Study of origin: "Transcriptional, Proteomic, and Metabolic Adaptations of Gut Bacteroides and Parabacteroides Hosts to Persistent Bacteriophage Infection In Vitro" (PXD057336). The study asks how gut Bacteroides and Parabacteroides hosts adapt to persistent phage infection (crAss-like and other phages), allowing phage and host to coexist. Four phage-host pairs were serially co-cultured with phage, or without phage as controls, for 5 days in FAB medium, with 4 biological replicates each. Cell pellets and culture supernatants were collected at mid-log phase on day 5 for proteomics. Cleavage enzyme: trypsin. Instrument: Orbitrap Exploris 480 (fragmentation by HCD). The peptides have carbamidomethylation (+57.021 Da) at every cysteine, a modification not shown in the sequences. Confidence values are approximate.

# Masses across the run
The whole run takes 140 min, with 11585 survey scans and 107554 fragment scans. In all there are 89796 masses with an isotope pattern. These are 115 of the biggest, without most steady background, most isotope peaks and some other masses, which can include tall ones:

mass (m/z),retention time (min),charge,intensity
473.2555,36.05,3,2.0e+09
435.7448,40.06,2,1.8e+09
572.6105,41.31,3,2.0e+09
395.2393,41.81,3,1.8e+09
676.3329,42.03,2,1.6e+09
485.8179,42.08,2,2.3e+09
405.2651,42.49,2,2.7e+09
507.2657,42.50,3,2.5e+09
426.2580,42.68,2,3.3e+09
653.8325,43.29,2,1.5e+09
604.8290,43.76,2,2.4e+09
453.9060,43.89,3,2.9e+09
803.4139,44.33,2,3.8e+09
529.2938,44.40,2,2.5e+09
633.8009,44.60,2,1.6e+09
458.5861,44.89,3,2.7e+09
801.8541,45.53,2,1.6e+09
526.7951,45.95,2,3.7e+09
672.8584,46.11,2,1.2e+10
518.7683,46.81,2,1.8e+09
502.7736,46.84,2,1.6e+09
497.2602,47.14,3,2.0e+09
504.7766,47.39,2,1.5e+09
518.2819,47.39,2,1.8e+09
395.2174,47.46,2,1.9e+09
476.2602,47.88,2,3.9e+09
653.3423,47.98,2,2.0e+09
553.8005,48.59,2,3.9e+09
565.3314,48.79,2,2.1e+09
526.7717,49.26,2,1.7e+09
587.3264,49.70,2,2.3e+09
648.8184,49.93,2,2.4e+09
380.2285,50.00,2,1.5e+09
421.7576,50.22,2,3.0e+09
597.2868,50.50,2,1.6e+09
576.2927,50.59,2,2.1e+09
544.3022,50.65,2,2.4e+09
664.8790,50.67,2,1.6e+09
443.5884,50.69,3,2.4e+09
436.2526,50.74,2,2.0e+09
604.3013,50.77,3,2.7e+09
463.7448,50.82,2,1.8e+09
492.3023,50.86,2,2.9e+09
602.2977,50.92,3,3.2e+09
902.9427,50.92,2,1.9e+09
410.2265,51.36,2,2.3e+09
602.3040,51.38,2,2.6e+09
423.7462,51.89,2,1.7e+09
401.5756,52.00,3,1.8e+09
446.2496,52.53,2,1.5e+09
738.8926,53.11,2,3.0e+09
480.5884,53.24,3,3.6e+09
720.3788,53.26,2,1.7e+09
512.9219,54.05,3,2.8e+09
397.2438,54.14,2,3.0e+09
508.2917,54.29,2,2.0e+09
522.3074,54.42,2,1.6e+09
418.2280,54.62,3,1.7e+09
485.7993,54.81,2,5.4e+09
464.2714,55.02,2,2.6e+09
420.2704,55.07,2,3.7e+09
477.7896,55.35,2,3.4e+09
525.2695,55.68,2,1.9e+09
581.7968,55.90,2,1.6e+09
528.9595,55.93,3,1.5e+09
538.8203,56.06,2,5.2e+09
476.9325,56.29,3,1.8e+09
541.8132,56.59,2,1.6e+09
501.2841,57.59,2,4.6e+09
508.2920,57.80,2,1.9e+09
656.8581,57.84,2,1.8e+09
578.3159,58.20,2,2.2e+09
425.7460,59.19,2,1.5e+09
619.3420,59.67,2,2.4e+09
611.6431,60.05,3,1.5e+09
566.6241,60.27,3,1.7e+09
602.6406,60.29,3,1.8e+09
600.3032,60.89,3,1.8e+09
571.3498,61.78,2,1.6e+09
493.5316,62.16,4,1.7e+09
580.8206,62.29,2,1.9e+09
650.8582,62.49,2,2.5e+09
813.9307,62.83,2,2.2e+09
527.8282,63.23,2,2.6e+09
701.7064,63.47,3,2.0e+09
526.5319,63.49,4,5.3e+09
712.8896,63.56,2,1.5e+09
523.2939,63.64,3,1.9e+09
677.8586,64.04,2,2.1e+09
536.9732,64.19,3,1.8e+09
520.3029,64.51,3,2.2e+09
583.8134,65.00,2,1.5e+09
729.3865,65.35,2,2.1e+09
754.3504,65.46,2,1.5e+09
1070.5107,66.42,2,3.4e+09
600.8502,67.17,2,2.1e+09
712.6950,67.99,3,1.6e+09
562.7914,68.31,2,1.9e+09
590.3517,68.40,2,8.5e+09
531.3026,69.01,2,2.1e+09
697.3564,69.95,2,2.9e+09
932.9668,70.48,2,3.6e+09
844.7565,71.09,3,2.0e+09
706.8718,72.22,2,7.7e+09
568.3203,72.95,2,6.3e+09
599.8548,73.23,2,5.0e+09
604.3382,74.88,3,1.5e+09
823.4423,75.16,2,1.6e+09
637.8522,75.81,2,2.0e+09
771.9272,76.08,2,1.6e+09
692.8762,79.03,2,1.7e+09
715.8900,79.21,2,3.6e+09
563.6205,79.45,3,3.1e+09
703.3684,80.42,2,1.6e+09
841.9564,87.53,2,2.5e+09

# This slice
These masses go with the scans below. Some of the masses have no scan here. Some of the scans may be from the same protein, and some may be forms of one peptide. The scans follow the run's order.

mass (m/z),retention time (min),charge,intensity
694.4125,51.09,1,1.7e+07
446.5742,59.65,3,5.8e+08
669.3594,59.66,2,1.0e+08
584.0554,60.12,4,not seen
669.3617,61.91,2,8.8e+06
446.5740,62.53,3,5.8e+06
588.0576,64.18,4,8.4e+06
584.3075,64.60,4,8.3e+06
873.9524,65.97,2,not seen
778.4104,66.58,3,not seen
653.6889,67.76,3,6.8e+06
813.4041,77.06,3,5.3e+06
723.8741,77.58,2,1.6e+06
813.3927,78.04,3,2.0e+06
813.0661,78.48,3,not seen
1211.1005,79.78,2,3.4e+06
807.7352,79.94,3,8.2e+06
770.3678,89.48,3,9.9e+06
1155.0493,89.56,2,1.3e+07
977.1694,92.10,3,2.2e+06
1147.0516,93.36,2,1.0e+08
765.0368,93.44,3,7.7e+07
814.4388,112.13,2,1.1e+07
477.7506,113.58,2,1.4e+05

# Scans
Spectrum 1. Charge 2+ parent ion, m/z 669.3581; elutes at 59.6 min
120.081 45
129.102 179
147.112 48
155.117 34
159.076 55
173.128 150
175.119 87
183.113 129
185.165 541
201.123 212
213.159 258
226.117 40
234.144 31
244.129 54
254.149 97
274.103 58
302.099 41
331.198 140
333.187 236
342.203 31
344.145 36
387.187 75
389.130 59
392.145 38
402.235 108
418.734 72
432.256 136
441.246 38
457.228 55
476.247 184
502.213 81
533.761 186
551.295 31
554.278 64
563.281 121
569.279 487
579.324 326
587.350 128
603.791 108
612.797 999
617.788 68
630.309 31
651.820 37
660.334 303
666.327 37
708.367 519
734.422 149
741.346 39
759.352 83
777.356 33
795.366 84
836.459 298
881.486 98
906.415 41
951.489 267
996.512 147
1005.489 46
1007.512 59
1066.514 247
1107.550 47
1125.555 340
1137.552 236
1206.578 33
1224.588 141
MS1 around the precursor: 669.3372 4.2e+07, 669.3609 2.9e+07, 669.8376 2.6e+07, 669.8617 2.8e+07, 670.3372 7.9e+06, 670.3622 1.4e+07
Likeliest peptide: LVEDFFGKAPSK
Chance of being right: 99%
Protein: Chaperone protein DnaK (dnaK, A0A6N2W131, Bacteroides intestinalis)
Interpreted peaks:
y(1)	147.112
y(2)	234.144
y(3)	331.198
y(4)	402.235
y(6)	587.350
y(7)	734.422
y(8)	881.486
y(8)^2+	441.246
y(9)	996.512
y(10)	1125.555
y(10)^2+	563.281
b(2)	213.159
b(3)	342.203
b(4)	457.228
b(9)	1007.512
y(1)-H2O	129.102
y(10)-H2O	1107.550
y(10)-H2O^2+	554.278
a(2)	185.165
int(VED)	344.145
int(EDF)	392.145
F immonium	120.081

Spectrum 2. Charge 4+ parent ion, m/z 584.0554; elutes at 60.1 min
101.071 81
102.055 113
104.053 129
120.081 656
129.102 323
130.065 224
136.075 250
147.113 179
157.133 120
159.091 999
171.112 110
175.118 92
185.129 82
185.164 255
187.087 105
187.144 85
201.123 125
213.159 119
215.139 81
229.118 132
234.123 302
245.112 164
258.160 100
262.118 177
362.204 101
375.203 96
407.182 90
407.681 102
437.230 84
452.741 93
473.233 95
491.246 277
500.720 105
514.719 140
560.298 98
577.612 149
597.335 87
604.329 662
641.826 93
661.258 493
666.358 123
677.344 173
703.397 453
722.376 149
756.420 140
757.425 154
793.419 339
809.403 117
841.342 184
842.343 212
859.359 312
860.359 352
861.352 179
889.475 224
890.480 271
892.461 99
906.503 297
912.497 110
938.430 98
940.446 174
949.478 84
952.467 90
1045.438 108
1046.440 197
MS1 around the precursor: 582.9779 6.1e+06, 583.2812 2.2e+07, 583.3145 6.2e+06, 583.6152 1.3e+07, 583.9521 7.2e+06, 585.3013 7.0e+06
Likeliest peptide: IVNEPTAAALAYGIDKANKDMK
Chance of being right: 90%
Protein: Chaperone protein DnaK (dnaK, A0A6N2W131, Bacteroides intestinalis)
Interpreted peaks:
y(1)	147.113
y(8)	949.478
y(10)^2+	560.298
y(11)^2+	641.826
y(12)^2+	677.344
b(2)	213.159
y(1)-H2O	129.102
a(2)	185.164
E immonium	102.055
M immonium	104.053
Y immonium	136.075
Probably co-isolated: MREEDPTWVIEQSK/3 at m/z 583.28, with y(3) 362.204, y(4) 491.246, y(5) 604.329, b(5) 661.258, y(6) 703.397, b(7) 859.359, y(7) 889.475, b(8) 1045.438

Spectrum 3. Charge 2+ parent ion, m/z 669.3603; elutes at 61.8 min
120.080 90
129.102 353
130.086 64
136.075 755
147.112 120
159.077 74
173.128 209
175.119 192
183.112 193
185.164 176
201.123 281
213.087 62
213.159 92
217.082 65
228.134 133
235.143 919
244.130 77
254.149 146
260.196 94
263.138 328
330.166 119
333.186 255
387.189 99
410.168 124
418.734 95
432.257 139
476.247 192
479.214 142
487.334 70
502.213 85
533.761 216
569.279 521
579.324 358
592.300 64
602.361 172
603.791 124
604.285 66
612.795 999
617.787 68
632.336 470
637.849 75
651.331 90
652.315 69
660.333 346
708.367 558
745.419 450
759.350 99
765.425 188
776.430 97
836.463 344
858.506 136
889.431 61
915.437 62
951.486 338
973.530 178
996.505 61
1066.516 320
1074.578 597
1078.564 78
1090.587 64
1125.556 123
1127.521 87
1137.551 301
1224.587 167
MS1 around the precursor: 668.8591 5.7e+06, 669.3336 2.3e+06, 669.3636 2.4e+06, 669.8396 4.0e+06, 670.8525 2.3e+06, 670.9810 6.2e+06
Likeliest peptide: YVTDIIGQNSVK via the M+1 peak
Chance of being right: 90%
Interpreted peaks:
y(1)	147.112
y(6)	632.336
y(7)	745.419
y(8)	858.506
y(9)	973.530
y(10)	1074.578
b(2)	263.138
b(4)	479.214
b(5)	592.300
y(1)-H2O	129.102
y(1)-NH3	130.086
a(2)	235.143
int(TDI)	330.166
Y immonium	136.075

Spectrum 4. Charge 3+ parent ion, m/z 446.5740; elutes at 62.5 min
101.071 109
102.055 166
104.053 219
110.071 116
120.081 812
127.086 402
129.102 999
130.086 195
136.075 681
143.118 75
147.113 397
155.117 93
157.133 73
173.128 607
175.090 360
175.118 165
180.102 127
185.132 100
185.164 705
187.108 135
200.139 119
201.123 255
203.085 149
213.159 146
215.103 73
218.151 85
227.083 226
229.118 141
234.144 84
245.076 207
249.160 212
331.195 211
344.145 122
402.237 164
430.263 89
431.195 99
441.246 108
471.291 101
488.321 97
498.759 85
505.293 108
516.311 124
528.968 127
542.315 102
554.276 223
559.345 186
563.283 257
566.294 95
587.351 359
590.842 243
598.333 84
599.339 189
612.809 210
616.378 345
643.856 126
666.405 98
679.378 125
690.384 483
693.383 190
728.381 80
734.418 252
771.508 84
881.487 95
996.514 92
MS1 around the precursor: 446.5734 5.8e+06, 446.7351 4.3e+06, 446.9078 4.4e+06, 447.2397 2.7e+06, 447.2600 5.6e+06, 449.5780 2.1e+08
The same neutral mass as scan 1, at another charge, but 3 min later. The peaks in common include that scan's y(3), y(4), y(6), y(7), y(8), y(8)^2+, y(9) and y(10)^2+.
Likeliest peptide: LVEDFFGKAPSK
Chance of being right: 99%
Protein: Chaperone protein DnaK (dnaK, A0A6N2W131, Bacteroides intestinalis)
Interpreted peaks:
y(1)	147.113
y(2)	234.144
y(3)	331.195
y(4)	402.237
y(6)	587.351
y(7)	734.418
y(8)	881.487
y(8)^2+	441.246
y(9)	996.514
y(9)^2+	498.759
y(10)^2+	563.283
y(11)^2+	612.809
b(2)	213.159
y(1)-H2O	129.102
y(1)-NH3	130.086
y(10)-H2O^2+	554.276
a(2)	185.164
int(VED)	344.145
E immonium	102.055
F immonium	120.081

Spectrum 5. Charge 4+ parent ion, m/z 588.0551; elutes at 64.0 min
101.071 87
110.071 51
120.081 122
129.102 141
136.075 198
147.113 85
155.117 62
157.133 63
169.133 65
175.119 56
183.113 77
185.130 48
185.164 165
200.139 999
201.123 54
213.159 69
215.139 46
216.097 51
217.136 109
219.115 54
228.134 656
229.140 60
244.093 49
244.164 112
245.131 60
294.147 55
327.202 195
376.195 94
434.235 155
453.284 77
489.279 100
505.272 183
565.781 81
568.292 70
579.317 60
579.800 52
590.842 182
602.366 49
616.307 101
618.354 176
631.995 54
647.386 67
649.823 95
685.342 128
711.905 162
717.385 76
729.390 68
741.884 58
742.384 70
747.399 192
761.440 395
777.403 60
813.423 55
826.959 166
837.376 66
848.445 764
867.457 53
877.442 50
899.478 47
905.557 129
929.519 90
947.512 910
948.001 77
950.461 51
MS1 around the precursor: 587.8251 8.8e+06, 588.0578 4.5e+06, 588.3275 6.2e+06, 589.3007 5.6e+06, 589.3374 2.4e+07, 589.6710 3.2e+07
Relative to scan 2, this peptide measures about 16.00 Da heavier. Shared peaks include scan 2's b(2) and y(1). Shifted by that mass, divided by the ion's charge: scan 2's y(10)^2+ to 568.292, y(11)^2+ to 649.823, y(12)^2+ to 685.342.
Likeliest peptide: IVNEPTAAALAYGIDKANKDM[Oxidation]K
Chance of being right: 98%
Protein: Chaperone protein DnaK (dnaK, A0A6N2W131, Bacteroides intestinalis)
Interpreted peaks:
y(1)	147.113
y(2)	294.147
y(10)^2+	568.292
y(11)^2+	649.823
y(12)^2+	685.342
y(13)^2+	741.884
y(14)^2+	777.403
y(16)^2+	848.445
y(18)^3+	631.995
b(2)	213.159
b(3)	327.202
b(9)	867.457
y(1)-H2O	129.102
a(2)	185.164
Y immonium	136.075
y(13)^2+ M+1	742.384
Probably co-isolated: NIVTEIAGTTR/2 at m/z 587.83, with y(1) 175.119, b(2) 228.134, y(4) 434.235, y(5) 505.272, y(6) 618.354, y(7) 747.399, b(9) 899.478, y(9) 947.512

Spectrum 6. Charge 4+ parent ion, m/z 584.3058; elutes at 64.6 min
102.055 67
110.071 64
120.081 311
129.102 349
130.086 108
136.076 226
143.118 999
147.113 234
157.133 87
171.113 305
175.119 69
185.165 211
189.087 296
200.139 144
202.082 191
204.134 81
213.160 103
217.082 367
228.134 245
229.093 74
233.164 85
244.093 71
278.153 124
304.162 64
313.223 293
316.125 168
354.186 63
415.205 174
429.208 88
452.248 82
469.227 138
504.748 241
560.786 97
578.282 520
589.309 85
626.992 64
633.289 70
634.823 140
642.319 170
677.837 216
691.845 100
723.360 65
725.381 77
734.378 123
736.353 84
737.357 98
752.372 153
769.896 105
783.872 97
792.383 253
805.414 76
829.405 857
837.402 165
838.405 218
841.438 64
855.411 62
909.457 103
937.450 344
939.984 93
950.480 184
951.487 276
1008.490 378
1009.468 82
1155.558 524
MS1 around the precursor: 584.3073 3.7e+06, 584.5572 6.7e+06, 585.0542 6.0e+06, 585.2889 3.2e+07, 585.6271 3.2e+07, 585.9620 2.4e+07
Compared with scan 2, the neutral mass is about 1.00 Da heavier. Shared peaks include scan 2's b(2) and y(1). Moved by the same mass, divided by the ion's charge: scan 2's y(10)^2+ to 560.786, y(11)^2+ to 642.319, y(12)^2+ to 677.837.
Likeliest peptide: IVNEPTAAALAYGIDKAN[Deamidated]KDMK
Chance of being right: 80%
Alternative assignments: none of these, 20%
Protein: Chaperone protein DnaK (dnaK, A0A6N2W131, Bacteroides intestinalis), if the peptide is right
Interpreted peaks:
y(1)	147.113
y(2)	278.153
y(10)^2+	560.786
y(11)^2+	642.319
y(12)^2+	677.837
y(13)^2+	734.378
y(14)^2+	769.896
y(15)^2+	805.414
y(18)^2+	939.984
y(18)^3+	626.992
b(2)	213.160
b(7)	725.381
y(1)-H2O	129.102
y(1)-NH3	130.086
b(17)-NH3^2+	841.438
a(2)	185.165
E immonium	102.055
Y immonium	136.076

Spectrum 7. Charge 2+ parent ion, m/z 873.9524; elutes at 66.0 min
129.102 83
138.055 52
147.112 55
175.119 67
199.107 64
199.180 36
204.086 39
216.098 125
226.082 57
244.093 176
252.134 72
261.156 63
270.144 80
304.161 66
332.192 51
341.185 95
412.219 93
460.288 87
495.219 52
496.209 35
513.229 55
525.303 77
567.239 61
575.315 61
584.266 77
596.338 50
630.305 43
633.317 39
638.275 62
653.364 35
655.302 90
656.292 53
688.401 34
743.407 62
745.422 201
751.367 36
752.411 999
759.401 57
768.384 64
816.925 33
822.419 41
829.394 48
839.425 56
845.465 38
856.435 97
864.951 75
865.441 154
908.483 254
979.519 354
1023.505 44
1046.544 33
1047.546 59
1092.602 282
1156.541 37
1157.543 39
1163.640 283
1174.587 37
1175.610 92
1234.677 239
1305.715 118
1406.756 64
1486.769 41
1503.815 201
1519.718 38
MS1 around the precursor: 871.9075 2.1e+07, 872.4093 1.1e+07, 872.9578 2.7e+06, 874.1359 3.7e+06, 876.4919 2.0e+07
Likeliest peptide: NEPTAAALAYGIDKANK
Chance of being right: 99%
Protein: Chaperone protein DnaK (dnaK, A0A6N2W131, Bacteroides intestinalis)
Interpreted peaks:
y(1)	147.112
y(2)	261.156
y(3)	332.192
y(4)	460.288
y(5)	575.315
y(6)	688.401
y(7)	745.422
y(8)	908.483
y(9)	979.519
y(10)	1092.602
y(11)	1163.640
y(12)	1234.677
y(13)	1305.715
y(13)^2+	653.364
y(14)	1406.756
y(15)	1503.815
y(15)^2+	752.411
y(16)^2+	816.925
b(2)	244.093
b(5)	513.229
b(6)	584.266
b(7)	655.302
b(8)	768.384
b(9)	839.425
y(1)-H2O	129.102
y(15)-H2O^2+	743.407
b(2)-H2O	226.082
b(5)-H2O	495.219
b(5)-NH3	496.209
b(6)-NH3	567.239
b(7)-NH3	638.275
b(8)-NH3	751.367
a(2)	216.098
parent-H2O^2+	864.951
parent-NH3^2+	865.441
int(PT)	199.107
int(PTA-H2O)	252.134
int(PTA)	270.144
int(PTAAA)	412.219
int(PTAAAL)	525.303

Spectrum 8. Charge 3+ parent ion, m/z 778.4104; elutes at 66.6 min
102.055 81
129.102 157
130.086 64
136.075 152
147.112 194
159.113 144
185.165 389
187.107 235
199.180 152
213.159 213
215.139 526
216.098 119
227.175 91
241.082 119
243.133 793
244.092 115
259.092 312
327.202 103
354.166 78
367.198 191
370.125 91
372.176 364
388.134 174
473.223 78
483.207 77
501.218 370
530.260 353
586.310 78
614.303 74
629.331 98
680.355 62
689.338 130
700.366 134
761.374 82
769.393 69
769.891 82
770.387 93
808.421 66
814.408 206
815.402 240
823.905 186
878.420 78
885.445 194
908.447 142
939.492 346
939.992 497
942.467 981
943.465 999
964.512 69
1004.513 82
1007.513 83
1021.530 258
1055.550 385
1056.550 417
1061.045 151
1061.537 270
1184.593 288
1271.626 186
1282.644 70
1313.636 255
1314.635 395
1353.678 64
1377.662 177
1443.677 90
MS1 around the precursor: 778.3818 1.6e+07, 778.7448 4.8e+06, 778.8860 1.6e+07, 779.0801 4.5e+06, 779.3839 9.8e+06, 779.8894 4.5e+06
Relative to scan 5, the neutral mass is about 15.98 Da lighter. Recurring here: scan 5's b(2), b(3) and y(1).
Likeliest peptide: IVNEPTAAALAYGIDKANKDMK
Chance of being right: 90%
Protein: Chaperone protein DnaK (dnaK, A0A6N2W131, Bacteroides intestinalis)
Interpreted peaks:
y(1)	147.112
y(11)	1282.644
y(12)	1353.678
y(18)^2+	939.492
b(2)	213.159
b(3)	327.202
y(1)-H2O	129.102
y(1)-NH3	130.086
a(2)	185.165
E immonium	102.055
Y immonium	136.075
y(18)^2+ M+1	939.992
Probably co-isolated: IEEELGANAVYGYK/2 at m/z 778.38, with b(2) 243.133, y(3) 367.198, b(3) 372.176, b(4) 501.218, y(4) 530.260, b(5) 614.303, y(5) 629.331, y(6) 700.366, y(7) 814.408, y(8) 885.445, y(9) 942.467, y(10) 1055.550, y(11) 1184.593, y(12) 1313.636

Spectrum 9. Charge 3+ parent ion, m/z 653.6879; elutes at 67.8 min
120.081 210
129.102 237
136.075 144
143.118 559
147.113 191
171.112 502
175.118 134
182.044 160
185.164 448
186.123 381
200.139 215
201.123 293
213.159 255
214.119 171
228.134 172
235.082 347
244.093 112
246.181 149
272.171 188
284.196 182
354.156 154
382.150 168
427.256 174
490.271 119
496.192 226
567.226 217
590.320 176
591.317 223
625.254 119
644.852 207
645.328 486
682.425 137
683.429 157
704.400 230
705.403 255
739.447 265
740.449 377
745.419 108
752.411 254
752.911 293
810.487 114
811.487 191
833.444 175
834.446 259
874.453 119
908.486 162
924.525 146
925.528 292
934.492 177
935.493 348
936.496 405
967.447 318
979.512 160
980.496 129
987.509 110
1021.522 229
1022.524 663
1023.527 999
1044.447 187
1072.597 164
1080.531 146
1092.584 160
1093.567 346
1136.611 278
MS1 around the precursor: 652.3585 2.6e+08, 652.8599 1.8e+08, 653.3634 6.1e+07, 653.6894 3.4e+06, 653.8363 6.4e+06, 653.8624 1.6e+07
Compared with scan 7, this peptide measures about 212.15 Da heavier. The peaks in common include that scan's y(1), y(7), y(8), y(9) and y(15)^2+.
Likeliest peptide: IVNEPTAAALAYGIDKANK
Chance of being right: 90%
Protein: Chaperone protein DnaK (dnaK, A0A6N2W131, Bacteroides intestinalis)
Interpreted peaks:
y(1)	147.113
y(7)	745.419
y(8)	908.486
y(9)	979.512
y(9)^2+	490.271
y(15)^2+	752.411
b(2)	213.159
y(1)-H2O	129.102
y(13)-NH3^2+	644.852
a(2)	185.164
Y immonium	136.075
y(15)^2+ M+1	752.911

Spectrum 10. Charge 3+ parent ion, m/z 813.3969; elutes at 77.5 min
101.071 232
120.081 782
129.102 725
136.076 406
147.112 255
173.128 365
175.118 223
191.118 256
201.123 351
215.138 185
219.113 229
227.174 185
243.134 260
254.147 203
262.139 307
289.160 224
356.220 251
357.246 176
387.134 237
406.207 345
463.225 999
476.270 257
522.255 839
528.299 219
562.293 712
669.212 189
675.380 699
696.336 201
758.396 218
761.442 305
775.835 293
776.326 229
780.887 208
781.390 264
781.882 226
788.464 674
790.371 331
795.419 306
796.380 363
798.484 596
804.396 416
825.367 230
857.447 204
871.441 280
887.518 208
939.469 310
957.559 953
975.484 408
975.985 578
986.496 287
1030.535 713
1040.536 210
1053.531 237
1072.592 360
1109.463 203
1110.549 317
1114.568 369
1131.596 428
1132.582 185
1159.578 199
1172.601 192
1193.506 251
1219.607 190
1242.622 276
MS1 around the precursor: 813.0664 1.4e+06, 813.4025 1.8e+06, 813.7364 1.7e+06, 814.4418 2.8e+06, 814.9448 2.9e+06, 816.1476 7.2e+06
Likeliest peptide: KAM[Oxidation]SDAGLSNSDIDEVILVGGSSR via the M+1 peak
Chance of being right: 90%
Protein: Chaperone protein DnaK (dnaK, A0A6N2W131, Bacteroides intestinalis)
Interpreted peaks:
y(1)	175.118
y(4)	406.207
y(5)	463.225
y(6)	562.293
y(7)	675.380
y(8)	788.464
y(9)	887.518
y(11)	1131.596
y(15)^2+	780.887
b(8)	790.371
b(12)	1193.506
b(15)^2+	775.835
b(16)^2+	825.367
y(11)-NH3	1114.568
y(15)^2+ M+1	781.390

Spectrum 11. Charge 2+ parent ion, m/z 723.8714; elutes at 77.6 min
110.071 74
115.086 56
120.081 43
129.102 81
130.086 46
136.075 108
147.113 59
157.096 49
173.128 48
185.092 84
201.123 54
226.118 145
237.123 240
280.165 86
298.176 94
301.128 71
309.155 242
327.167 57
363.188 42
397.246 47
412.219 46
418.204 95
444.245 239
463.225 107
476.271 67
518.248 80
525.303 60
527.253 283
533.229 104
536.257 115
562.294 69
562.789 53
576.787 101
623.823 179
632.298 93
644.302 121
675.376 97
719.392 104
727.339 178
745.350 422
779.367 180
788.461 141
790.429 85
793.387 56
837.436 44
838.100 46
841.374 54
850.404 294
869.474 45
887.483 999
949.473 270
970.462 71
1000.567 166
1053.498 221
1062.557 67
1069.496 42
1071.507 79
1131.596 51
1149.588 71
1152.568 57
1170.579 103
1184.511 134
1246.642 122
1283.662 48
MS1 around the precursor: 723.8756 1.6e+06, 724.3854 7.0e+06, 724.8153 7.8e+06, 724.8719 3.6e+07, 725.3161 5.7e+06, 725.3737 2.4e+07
Likeliest peptide: SDIDEVILVGGSSR
Chance of being right: 85%
Alternative assignments: none of these, 15%
Protein: Chaperone protein DnaK (dnaK, A0A6N2W131, Bacteroides intestinalis)
Interpreted peaks:
y(5)	463.225
y(6)	562.294
y(7)	675.376
y(8)	788.461
y(11)	1131.596

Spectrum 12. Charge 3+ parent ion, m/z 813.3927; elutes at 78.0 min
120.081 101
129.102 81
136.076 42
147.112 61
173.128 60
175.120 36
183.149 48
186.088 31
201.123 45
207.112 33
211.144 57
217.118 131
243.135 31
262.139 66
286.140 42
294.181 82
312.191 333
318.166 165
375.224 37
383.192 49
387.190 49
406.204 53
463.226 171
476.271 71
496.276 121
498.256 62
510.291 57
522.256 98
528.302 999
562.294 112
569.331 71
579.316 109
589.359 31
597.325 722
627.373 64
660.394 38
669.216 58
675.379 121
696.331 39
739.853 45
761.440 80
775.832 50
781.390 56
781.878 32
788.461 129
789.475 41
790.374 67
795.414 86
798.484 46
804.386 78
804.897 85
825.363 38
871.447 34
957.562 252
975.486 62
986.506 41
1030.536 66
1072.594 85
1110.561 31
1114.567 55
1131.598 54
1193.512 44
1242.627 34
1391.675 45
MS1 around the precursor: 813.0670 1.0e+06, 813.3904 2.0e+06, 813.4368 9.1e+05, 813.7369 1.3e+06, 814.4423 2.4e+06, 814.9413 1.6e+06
Likeliest peptide: KAM[Oxidation]SDAGLSNSDIDEVILVGGSSR via the M+1 peak
Chance of being right: 80%
Alternative assignments: none of these, 20%
Protein: Chaperone protein DnaK (dnaK, A0A6N2W131, Bacteroides intestinalis), if the peptide is right
Interpreted peaks:
y(1)	175.120
y(4)	406.204
y(5)	463.226
y(6)	562.294
y(7)	675.379
y(8)	788.461
y(11)	1131.598
b(8)	790.374
b(12)	1193.512
b(15)^2+	775.832
b(16)^2+	825.363
y(11)-NH3	1114.567

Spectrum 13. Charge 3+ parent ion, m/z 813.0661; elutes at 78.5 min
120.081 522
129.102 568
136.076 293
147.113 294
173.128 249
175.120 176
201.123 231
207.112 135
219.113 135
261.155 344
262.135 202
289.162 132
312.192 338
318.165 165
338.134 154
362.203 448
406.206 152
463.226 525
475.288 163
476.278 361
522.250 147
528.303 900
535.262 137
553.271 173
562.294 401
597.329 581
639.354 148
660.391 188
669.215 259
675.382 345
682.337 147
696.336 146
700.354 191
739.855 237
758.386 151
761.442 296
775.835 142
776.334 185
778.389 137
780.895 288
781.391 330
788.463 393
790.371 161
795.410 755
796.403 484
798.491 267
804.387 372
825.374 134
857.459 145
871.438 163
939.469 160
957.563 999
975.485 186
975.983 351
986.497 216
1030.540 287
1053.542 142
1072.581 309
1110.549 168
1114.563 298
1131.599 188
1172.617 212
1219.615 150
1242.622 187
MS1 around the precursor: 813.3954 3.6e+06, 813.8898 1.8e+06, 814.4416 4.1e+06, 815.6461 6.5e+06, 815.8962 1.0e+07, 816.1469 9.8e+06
Compared with scan 11, this peptide measures about 990.45 Da heavier. The peaks in common include scan 11's y(5), y(6), y(7), y(8) and y(11).
Likeliest peptide: KAM[Oxidation]SDAGLSNSDIDEVILVGGSSR
Chance of being right: 90%
Protein: Chaperone protein DnaK (dnaK, A0A6N2W131, Bacteroides intestinalis)
Interpreted peaks:
y(1)	175.120
y(4)	406.206
y(5)	463.226
y(6)	562.294
y(7)	675.382
y(8)	788.463
y(11)	1131.599
y(15)^2+	780.895
b(8)	790.371
b(15)^2+	775.835
b(16)^2+	825.374
y(11)-NH3	1114.563
b(15)^2+ M+1	776.334
y(15)^2+ M+1	781.391

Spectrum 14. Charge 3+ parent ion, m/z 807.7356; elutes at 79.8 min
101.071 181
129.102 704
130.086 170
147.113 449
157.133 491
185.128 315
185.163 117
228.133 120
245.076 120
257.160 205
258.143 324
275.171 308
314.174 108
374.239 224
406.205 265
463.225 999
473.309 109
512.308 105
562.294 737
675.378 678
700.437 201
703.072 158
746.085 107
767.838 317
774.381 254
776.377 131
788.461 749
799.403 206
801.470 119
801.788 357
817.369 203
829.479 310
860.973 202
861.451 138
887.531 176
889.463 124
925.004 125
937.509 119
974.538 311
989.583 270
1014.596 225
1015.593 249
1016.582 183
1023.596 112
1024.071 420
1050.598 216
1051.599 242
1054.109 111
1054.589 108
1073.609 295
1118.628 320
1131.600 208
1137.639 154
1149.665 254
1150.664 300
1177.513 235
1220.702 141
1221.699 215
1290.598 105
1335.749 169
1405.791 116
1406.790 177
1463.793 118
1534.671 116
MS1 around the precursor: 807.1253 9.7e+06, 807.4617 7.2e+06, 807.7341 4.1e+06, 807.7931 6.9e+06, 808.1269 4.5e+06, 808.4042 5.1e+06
Relative to scan 13, this peptide measures about 15.99 Da lighter. The peaks in common include scan 13's y(4), y(5), y(6), y(7), y(8) and y(11). Shifted by that mass, divided by the ion's charge: scan 13's b(8) to 774.381, b(15)^2+ to 767.838, b(16)^2+ to 817.369.
Likeliest peptide: KAMSDAGLSNSDIDEVILVGGSSR
Chance of being right: 90%
Protein: Chaperone protein DnaK (dnaK, A0A6N2W131, Bacteroides intestinalis)
Interpreted peaks:
y(4)	406.205
y(5)	463.225
y(6)	562.294
y(7)	675.378
y(8)	788.461
y(9)	887.531
y(11)	1131.600
b(8)	774.381
b(12)	1177.513
b(13)	1290.598
b(15)	1534.671
b(15)^2+	767.838
b(16)^2+	817.369
int(GLS)	258.143
Probably co-isolated: AIEEPLRQIVANAGKEGAVVVQK/3 at m/z 807.13, with y(1) 147.113, b(2) 185.128, y(2) 275.171, y(3) 374.239, y(4) 473.309, y(7) 700.437, y(8) 829.479, b(8) 937.509, y(10) 1014.596, b(9) 1050.598, b(10) 1149.665, b(11) 1220.702

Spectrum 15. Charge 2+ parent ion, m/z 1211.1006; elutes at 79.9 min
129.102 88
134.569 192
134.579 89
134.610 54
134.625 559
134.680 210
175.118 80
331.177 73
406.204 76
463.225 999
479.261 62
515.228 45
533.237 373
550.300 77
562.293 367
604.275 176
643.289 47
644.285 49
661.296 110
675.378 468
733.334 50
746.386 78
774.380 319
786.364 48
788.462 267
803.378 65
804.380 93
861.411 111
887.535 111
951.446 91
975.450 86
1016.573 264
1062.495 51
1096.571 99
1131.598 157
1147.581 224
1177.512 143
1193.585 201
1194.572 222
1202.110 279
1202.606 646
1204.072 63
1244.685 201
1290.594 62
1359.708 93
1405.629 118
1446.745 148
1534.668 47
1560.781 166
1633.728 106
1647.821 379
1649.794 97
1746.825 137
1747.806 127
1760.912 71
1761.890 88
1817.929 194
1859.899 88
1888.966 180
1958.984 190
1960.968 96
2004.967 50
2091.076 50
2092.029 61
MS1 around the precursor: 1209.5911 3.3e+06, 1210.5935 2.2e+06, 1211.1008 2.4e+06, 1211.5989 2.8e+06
Same neutral mass as scan 14, in a different charge state and at about the same time. Shared peaks include that scan's b(15), y(4), y(5), y(6), y(7), y(8), y(9) and y(11).
Likeliest peptide: KAMSDAGLSNSDIDEVILVGGSSR
Chance of being right: 99%
Protein: Chaperone protein DnaK (dnaK, A0A6N2W131, Bacteroides intestinalis)
Interpreted peaks:
y(1)	175.118
y(4)	406.204
y(5)	463.225
y(6)	562.293
y(7)	675.378
y(8)	788.462
y(9)	887.535
y(10)	1016.573
y(11)	1131.598
y(12)	1244.685
y(13)	1359.708
y(14)	1446.745
y(15)	1560.781
y(16)	1647.821
y(17)	1760.912
y(18)	1817.929
y(19)	1888.966
b(3)	331.177
b(5)	533.237
b(6)	604.275
b(7)	661.296
b(8)	774.380
b(9)	861.411
b(10)	975.450
b(11)	1062.495
b(12)	1177.512
b(13)	1290.594
b(14)	1405.629
b(15)	1534.668
b(16)	1633.728
b(17)	1746.825
b(18)	1859.899
b(19)	1958.984
b(5)-H2O	515.228
b(7)-H2O	643.289
a(8)	746.386

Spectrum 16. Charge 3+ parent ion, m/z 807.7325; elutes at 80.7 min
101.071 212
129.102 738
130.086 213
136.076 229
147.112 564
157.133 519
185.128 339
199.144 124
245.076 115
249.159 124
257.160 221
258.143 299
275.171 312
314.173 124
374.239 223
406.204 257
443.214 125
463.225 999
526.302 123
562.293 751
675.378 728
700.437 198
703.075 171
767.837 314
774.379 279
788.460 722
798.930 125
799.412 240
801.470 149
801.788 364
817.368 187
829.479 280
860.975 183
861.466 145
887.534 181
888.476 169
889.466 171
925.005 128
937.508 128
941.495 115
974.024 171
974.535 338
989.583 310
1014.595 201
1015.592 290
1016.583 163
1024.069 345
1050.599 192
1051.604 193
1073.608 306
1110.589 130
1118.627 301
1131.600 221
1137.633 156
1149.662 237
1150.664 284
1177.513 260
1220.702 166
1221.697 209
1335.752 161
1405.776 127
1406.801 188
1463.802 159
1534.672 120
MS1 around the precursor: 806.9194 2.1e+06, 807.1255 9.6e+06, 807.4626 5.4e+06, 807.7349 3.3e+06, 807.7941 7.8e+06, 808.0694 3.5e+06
Same precursor as scan 14. Recurring here: that scan's b(16)^2+, y(4), y(5), y(6), y(7), y(8), y(9) and y(11).
Likeliest peptide: KAMSDAGLSNSDIDEVILVGGSSR
Chance of being right: 90%
Protein: Chaperone protein DnaK (dnaK, A0A6N2W131, Bacteroides intestinalis)
Interpreted peaks:
y(4)	406.204
y(5)	463.225
y(6)	562.293
y(7)	675.378
y(8)	788.460
y(9)	887.534
y(11)	1131.600
b(8)	774.379
b(12)	1177.513
b(15)	1534.672
b(15)^2+	767.837
b(16)^2+	817.368
int(GLS)	258.143
Probably co-isolated: AIEEPLRQIVANAGKEGAVVVQK/3 at m/z 807.13, with y(1) 147.112, b(2) 185.128, y(2) 275.171, b(3) 314.173, y(3) 374.239, b(4) 443.214, y(7) 700.437, y(8) 829.479, b(8) 937.508, y(10) 1014.595, b(9) 1050.599, b(10) 1149.662, b(11) 1220.702, b(13) 1405.776

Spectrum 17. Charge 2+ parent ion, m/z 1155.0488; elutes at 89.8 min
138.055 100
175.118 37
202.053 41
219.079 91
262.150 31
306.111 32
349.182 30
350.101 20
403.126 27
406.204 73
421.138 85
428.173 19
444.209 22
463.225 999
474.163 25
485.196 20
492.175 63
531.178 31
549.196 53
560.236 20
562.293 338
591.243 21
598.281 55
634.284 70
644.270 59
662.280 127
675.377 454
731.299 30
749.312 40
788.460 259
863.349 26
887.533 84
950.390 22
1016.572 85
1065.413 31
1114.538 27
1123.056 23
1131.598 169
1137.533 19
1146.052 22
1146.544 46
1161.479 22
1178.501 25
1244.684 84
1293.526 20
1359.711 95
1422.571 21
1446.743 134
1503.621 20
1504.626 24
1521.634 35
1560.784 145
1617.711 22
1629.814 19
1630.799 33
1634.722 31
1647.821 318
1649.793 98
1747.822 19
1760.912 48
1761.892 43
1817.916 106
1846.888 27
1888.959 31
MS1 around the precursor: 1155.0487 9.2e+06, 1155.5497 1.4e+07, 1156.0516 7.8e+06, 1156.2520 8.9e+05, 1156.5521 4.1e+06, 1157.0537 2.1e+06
Against scan 13, the neutral mass is about 128.09 Da lighter. The peaks in common include scan 13's y(1), y(4), y(5), y(6), y(7), y(8) and y(11). Moved by the same mass: scan 13's b(8) to 662.280 (b(7) here).
Likeliest peptide: AM[Oxidation]SDAGLSNSDIDEVILVGGSSR
Chance of being right: 99%
Protein: Chaperone protein DnaK (dnaK, A0A6N2W131, Bacteroides intestinalis)
Interpreted peaks:
y(1)	175.118
y(2)	262.150
y(3)	349.182
y(4)	406.204
y(5)	463.225
y(6)	562.293
y(7)	675.377
y(8)	788.460
y(9)	887.533
y(10)	1016.572
y(11)	1131.598
y(12)	1244.684
y(13)	1359.711
y(14)	1446.743
y(15)	1560.784
y(16)	1647.821
y(17)	1760.912
y(18)	1817.916
y(19)	1888.959
b(2)	219.079
b(3)	306.111
b(4)	421.138
b(5)	492.175
b(6)	549.196
b(7)	662.280
b(8)	749.312
b(9)	863.349
b(10)	950.390
b(11)	1065.413
b(12)	1178.501
b(13)	1293.526
b(14)	1422.571
b(15)	1521.634
b(16)	1634.722
y(16)-H2O	1629.814
y(16)-NH3	1630.799
b(4)-H2O	403.126
b(5)-H2O	474.163
b(6)-CH4SO	485.196
b(7)-CH4SO	598.281
b(7)-H2O	644.270
b(8)-H2O	731.299
b(12)-NH3	1161.479
b(15)-H2O	1503.621
a(7)	634.284
parent-CH4SO^2+	1123.056
parent-H2O^2+	1146.052
parent-NH3^2+	1146.544
int(M[Oxidation]SD)	350.101
b(15)-H2O M+1	1504.626

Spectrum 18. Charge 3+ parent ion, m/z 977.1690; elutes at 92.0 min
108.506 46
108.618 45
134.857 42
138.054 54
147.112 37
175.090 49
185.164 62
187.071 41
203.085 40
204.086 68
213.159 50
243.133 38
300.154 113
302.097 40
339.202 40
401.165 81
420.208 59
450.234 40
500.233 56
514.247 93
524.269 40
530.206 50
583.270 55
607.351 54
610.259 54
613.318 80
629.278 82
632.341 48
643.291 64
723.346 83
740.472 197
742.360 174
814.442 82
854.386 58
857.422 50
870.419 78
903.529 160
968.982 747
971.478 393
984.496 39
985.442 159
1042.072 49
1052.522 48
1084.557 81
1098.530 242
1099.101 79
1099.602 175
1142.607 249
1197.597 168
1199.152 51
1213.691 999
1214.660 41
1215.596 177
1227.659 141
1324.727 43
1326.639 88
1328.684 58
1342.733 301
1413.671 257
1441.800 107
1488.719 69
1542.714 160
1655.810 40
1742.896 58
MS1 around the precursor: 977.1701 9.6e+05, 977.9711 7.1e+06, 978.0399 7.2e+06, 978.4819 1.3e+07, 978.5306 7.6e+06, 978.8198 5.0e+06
Likeliest peptide: AMSDAGLSNSDIDEVILVGGSSRIPAVQK
Chance of being right: 90%
Protein: Chaperone protein DnaK (dnaK, A0A6N2W131, Bacteroides intestinalis)
Interpreted peaks:
y(1)	147.112
y(20)^2+	1042.072
y(21)^2+	1099.101
y(22)^2+	1142.607
y(23)^2+	1199.152
y(24)^2+	1227.659
b(2)	203.085
a(2)	175.090
y(21)^2+ M+1	1099.602
Probably co-isolated: IVGDEVEPNVYPIAQALK/2 at m/z 978.03, with b(2) 213.159, b(5) 514.247, b(6) 613.318, b(7) 742.360, y(8) 903.529, b(10) 1052.522, y(11) 1213.691, y(12) 1342.733, y(13) 1441.800, y(16) 1742.896

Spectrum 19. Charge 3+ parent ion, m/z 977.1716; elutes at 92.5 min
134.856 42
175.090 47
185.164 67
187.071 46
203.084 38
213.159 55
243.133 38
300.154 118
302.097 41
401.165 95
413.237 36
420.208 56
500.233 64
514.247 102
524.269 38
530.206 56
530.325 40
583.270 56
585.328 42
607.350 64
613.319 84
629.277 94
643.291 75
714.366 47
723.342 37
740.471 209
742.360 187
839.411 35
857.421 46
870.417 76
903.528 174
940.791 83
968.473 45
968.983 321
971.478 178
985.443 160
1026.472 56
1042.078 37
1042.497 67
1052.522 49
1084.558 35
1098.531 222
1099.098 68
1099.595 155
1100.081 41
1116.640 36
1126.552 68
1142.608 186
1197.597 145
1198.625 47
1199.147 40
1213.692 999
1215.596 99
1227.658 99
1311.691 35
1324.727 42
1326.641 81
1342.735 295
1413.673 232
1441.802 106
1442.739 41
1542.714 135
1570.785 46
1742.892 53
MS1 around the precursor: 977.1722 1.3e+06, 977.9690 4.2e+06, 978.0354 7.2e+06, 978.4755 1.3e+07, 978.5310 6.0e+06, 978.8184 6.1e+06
Same precursor as scan 18 and at about the same time. The peaks in common include scan 18's b(2), y(20)^2+, y(21)^2+, y(22)^2+, y(23)^2+ and y(24)^2+.
Likeliest peptide: AMSDAGLSNSDIDEVILVGGSSRIPAVQK
Chance of being right: 60%
Alternative assignments: none of these, 40%
Protein: Chaperone protein DnaK (dnaK, A0A6N2W131, Bacteroides intestinalis), if the peptide is right
Interpreted peaks:
y(20)^2+	1042.078
y(21)^2+	1099.098
y(22)^2+	1142.608
y(23)^2+	1199.147
y(24)^2+	1227.658
b(2)	203.084
y(26)-H2O^2+	1311.691
a(2)	175.090
parent-NH3^3+	971.478
y(21)^2+ M+1	1099.595
Probably co-isolated: IVGDEVEPNVYPIAQALK/2 at m/z 978.03, with b(2) 213.159, b(5) 514.247, y(5) 530.325, b(6) 613.319, b(7) 742.360, b(8) 839.411, y(8) 903.528, b(10) 1052.522, y(10) 1116.640, y(11) 1213.692, y(12) 1342.735, y(13) 1441.802, y(16) 1742.892

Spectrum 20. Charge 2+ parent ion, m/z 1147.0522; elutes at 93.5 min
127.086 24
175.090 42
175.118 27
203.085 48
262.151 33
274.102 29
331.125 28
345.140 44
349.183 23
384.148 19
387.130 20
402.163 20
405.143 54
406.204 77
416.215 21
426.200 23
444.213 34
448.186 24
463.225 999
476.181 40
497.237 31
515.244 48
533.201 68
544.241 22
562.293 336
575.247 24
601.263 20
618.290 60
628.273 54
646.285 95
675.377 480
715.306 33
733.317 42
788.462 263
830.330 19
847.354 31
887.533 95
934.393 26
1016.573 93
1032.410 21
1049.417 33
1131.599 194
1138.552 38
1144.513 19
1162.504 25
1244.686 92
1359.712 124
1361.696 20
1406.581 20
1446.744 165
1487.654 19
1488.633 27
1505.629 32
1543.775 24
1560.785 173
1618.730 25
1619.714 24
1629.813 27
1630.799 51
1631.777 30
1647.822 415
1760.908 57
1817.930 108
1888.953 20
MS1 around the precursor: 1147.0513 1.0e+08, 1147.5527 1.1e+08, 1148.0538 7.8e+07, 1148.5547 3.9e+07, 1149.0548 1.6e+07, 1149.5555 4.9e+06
Relative to scan 17, this peptide measures about 15.99 Da lighter. Recurring here: that scan's y(12), y(13), y(14), y(15), y(16), y(17), y(18) and y(19). Moved by the same mass: scan 17's b(2) to 203.085, b(4) to 405.143, b(5) to 476.181, b(6) to 533.201, b(7) to 646.285.
Likeliest peptide: AMSDAGLSNSDIDEVILVGGSSR
Chance of being right: 99%
Protein: Chaperone protein DnaK (dnaK, A0A6N2W131, Bacteroides intestinalis)
Interpreted peaks:
y(1)	175.118
y(2)	262.151
y(3)	349.183
y(4)	406.204
y(5)	463.225
y(6)	562.293
y(7)	675.377
y(8)	788.462
y(9)	887.533
y(10)	1016.573
y(11)	1131.599
y(12)	1244.686
y(13)	1359.712
y(14)	1446.744
y(15)	1560.785
y(16)	1647.822
y(17)	1760.908
y(18)	1817.930
y(19)	1888.953
b(2)	203.085
b(4)	405.143
b(5)	476.181
b(6)	533.201
b(7)	646.285
b(8)	733.317
b(9)	847.354
b(10)	934.393
b(11)	1049.417
b(12)	1162.504
b(14)	1406.581
b(15)	1505.629
b(16)	1618.730
y(16)-H2O	1629.813
y(16)-NH3	1630.799
b(4)-H2O	387.130
b(7)-H2O	628.273
b(8)-H2O	715.306
b(9)-NH3	830.330
a(2)	175.090
a(5)	448.186
a(7)	618.290
int(SDA)	274.102
int(SDAG)	331.125

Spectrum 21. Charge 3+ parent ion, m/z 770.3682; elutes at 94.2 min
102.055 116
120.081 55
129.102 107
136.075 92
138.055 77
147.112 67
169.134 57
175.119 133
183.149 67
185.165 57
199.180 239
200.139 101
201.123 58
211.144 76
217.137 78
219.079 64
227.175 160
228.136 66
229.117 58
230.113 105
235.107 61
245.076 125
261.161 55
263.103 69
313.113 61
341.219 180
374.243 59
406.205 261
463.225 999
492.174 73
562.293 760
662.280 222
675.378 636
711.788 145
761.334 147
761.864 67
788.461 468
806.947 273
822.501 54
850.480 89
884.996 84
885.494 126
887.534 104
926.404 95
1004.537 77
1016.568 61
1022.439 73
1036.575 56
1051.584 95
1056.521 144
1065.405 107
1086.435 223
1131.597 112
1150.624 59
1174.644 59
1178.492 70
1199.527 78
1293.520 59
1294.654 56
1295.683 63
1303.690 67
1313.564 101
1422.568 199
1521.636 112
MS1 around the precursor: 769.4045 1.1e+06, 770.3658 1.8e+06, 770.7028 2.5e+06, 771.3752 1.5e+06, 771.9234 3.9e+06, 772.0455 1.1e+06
Same neutral mass as scan 17, in a different charge state, but 4 min later. Recurring here: scan 17's y(4), y(5), y(6), y(7), y(8), y(9), y(10) and y(11).
Likeliest peptide: AM[Oxidation]SDAGLSNSDIDEVILVGGSSR
Chance of being right: 99%
Protein: Chaperone protein DnaK (dnaK, A0A6N2W131, Bacteroides intestinalis)
Interpreted peaks:
y(1)	175.119
y(4)	406.205
y(5)	463.225
y(6)	562.293
y(7)	675.378
y(8)	788.461
y(9)	887.534
y(10)	1016.568
y(11)	1131.597
b(2)	219.079
b(5)	492.174
b(7)	662.280
b(11)	1065.405
b(12)	1178.492
b(13)	1293.520
b(14)	1422.568
b(15)	1521.636
int(IL-CO)	199.180
int(LS)	201.123
int(IL)	227.175
int(DI)	229.117
int(DE)	245.076
E immonium	102.055

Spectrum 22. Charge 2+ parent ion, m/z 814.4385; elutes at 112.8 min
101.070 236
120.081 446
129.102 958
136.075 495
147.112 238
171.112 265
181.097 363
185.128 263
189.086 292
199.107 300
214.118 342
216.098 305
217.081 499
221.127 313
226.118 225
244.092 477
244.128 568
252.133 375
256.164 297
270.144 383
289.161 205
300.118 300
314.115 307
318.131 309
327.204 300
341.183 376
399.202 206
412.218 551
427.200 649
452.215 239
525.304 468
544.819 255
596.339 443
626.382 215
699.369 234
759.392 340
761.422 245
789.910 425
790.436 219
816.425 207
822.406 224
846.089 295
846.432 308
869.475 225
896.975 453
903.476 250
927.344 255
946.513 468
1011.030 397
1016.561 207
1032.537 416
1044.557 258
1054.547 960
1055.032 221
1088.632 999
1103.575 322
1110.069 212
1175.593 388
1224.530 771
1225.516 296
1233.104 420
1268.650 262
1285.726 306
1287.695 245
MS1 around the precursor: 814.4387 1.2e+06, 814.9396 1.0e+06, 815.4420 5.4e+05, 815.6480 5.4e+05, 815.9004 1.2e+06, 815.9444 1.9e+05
Likeliest peptide: none found

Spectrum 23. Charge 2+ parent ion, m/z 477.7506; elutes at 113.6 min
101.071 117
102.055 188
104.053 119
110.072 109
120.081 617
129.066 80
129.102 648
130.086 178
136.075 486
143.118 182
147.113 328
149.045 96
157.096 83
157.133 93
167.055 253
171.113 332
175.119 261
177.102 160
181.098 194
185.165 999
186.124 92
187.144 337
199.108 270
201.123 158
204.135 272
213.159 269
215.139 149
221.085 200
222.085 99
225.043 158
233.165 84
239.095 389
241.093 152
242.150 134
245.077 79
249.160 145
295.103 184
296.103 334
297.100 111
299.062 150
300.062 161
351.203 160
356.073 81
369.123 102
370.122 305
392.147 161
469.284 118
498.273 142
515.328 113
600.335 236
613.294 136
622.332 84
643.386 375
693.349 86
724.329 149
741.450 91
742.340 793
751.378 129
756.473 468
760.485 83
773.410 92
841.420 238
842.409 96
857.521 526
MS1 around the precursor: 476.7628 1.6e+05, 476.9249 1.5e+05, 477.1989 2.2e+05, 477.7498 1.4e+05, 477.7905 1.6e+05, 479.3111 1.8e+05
Relative to scan 4, the neutral mass is about 383.21 Da lighter. The peaks in common include scan 4's b(2) and y(1). Shifted by that mass: scan 4's y(6) to 204.135 (y(2) here), y(7) to 351.203 (y(3) here), y(8) to 498.273 (y(4) here), y(9) to 613.294 (y(5) here).
Likeliest peptide: LVEDFFGK
Chance of being right: 99%
Protein: Chaperone protein DnaK (dnaK, A0A6N2W131, Bacteroides intestinalis)
Interpreted peaks:
y(1)	147.113
y(2)	204.135
y(3)	351.203
y(4)	498.273
y(5)	613.294
y(6)	742.340
y(7)	841.420
b(2)	213.159
b(6)	751.378
y(1)-H2O	129.102
y(1)-NH3	130.086
y(2)-H2O	186.124
y(6)-H2O	724.329
a(2)	185.165
int(EDF)	392.147
E immonium	102.055
F immonium	120.081
Probably co-isolated: PTIQQLVR/2 at m/z 477.79, with y(1) 175.119, b(2) 199.108, y(4) 515.328, y(5) 643.386, y(6) 756.473, y(7) 857.521

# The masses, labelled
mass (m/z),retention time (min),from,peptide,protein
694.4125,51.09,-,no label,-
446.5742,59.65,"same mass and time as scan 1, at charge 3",LVEDFFGKAPSK,dnaK
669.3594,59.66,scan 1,LVEDFFGKAPSK,dnaK
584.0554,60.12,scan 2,IVNEPTAAALAYGIDKANKDMK,dnaK
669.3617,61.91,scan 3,YVTDIIGQNSVK via the M+1 peak,-
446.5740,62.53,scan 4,LVEDFFGKAPSK,dnaK
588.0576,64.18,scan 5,IVNEPTAAALAYGIDKANKDM[Oxidation]K,dnaK
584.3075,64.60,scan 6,IVNEPTAAALAYGIDKAN[Deamidated]KDMK (uncertain),"dnaK, if the peptide is right"
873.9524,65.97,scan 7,NEPTAAALAYGIDKANK,dnaK
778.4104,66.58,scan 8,IVNEPTAAALAYGIDKANKDMK,dnaK
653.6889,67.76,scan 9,IVNEPTAAALAYGIDKANK,dnaK
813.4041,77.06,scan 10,KAM[Oxidation]SDAGLSNSDIDEVILVGGSSR via the M+1 peak,dnaK
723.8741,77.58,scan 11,SDIDEVILVGGSSR,dnaK
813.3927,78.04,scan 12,KAM[Oxidation]SDAGLSNSDIDEVILVGGSSR via the M+1 peak (uncertain),"dnaK, if the peptide is right"
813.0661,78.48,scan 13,KAM[Oxidation]SDAGLSNSDIDEVILVGGSSR,dnaK
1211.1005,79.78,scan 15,KAMSDAGLSNSDIDEVILVGGSSR,dnaK
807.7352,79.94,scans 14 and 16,KAMSDAGLSNSDIDEVILVGGSSR,dnaK
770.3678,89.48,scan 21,AM[Oxidation]SDAGLSNSDIDEVILVGGSSR,dnaK
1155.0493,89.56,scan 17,AM[Oxidation]SDAGLSNSDIDEVILVGGSSR,dnaK
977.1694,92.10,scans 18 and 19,AMSDAGLSNSDIDEVILVGGSSRIPAVQK,dnaK
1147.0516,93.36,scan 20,AMSDAGLSNSDIDEVILVGGSSR,dnaK
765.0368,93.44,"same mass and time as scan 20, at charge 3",AMSDAGLSNSDIDEVILVGGSSR,dnaK
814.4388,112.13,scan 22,no label,-
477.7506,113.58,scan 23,LVEDFFGK,dnaK

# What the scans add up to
- Scans 1, 2, 4, 5, 7, 8, 9, 10, 11, 13, 14, 15, 16, 17, 18, 20, 21 and 23: 9 peptides of Chaperone protein DnaK (dnaK, A0A6N2W131, Bacteroides intestinalis). These scans cover residues 166-187 and 316-357 of its 639 residues. Scans 6, 12 and 19 may belong here too.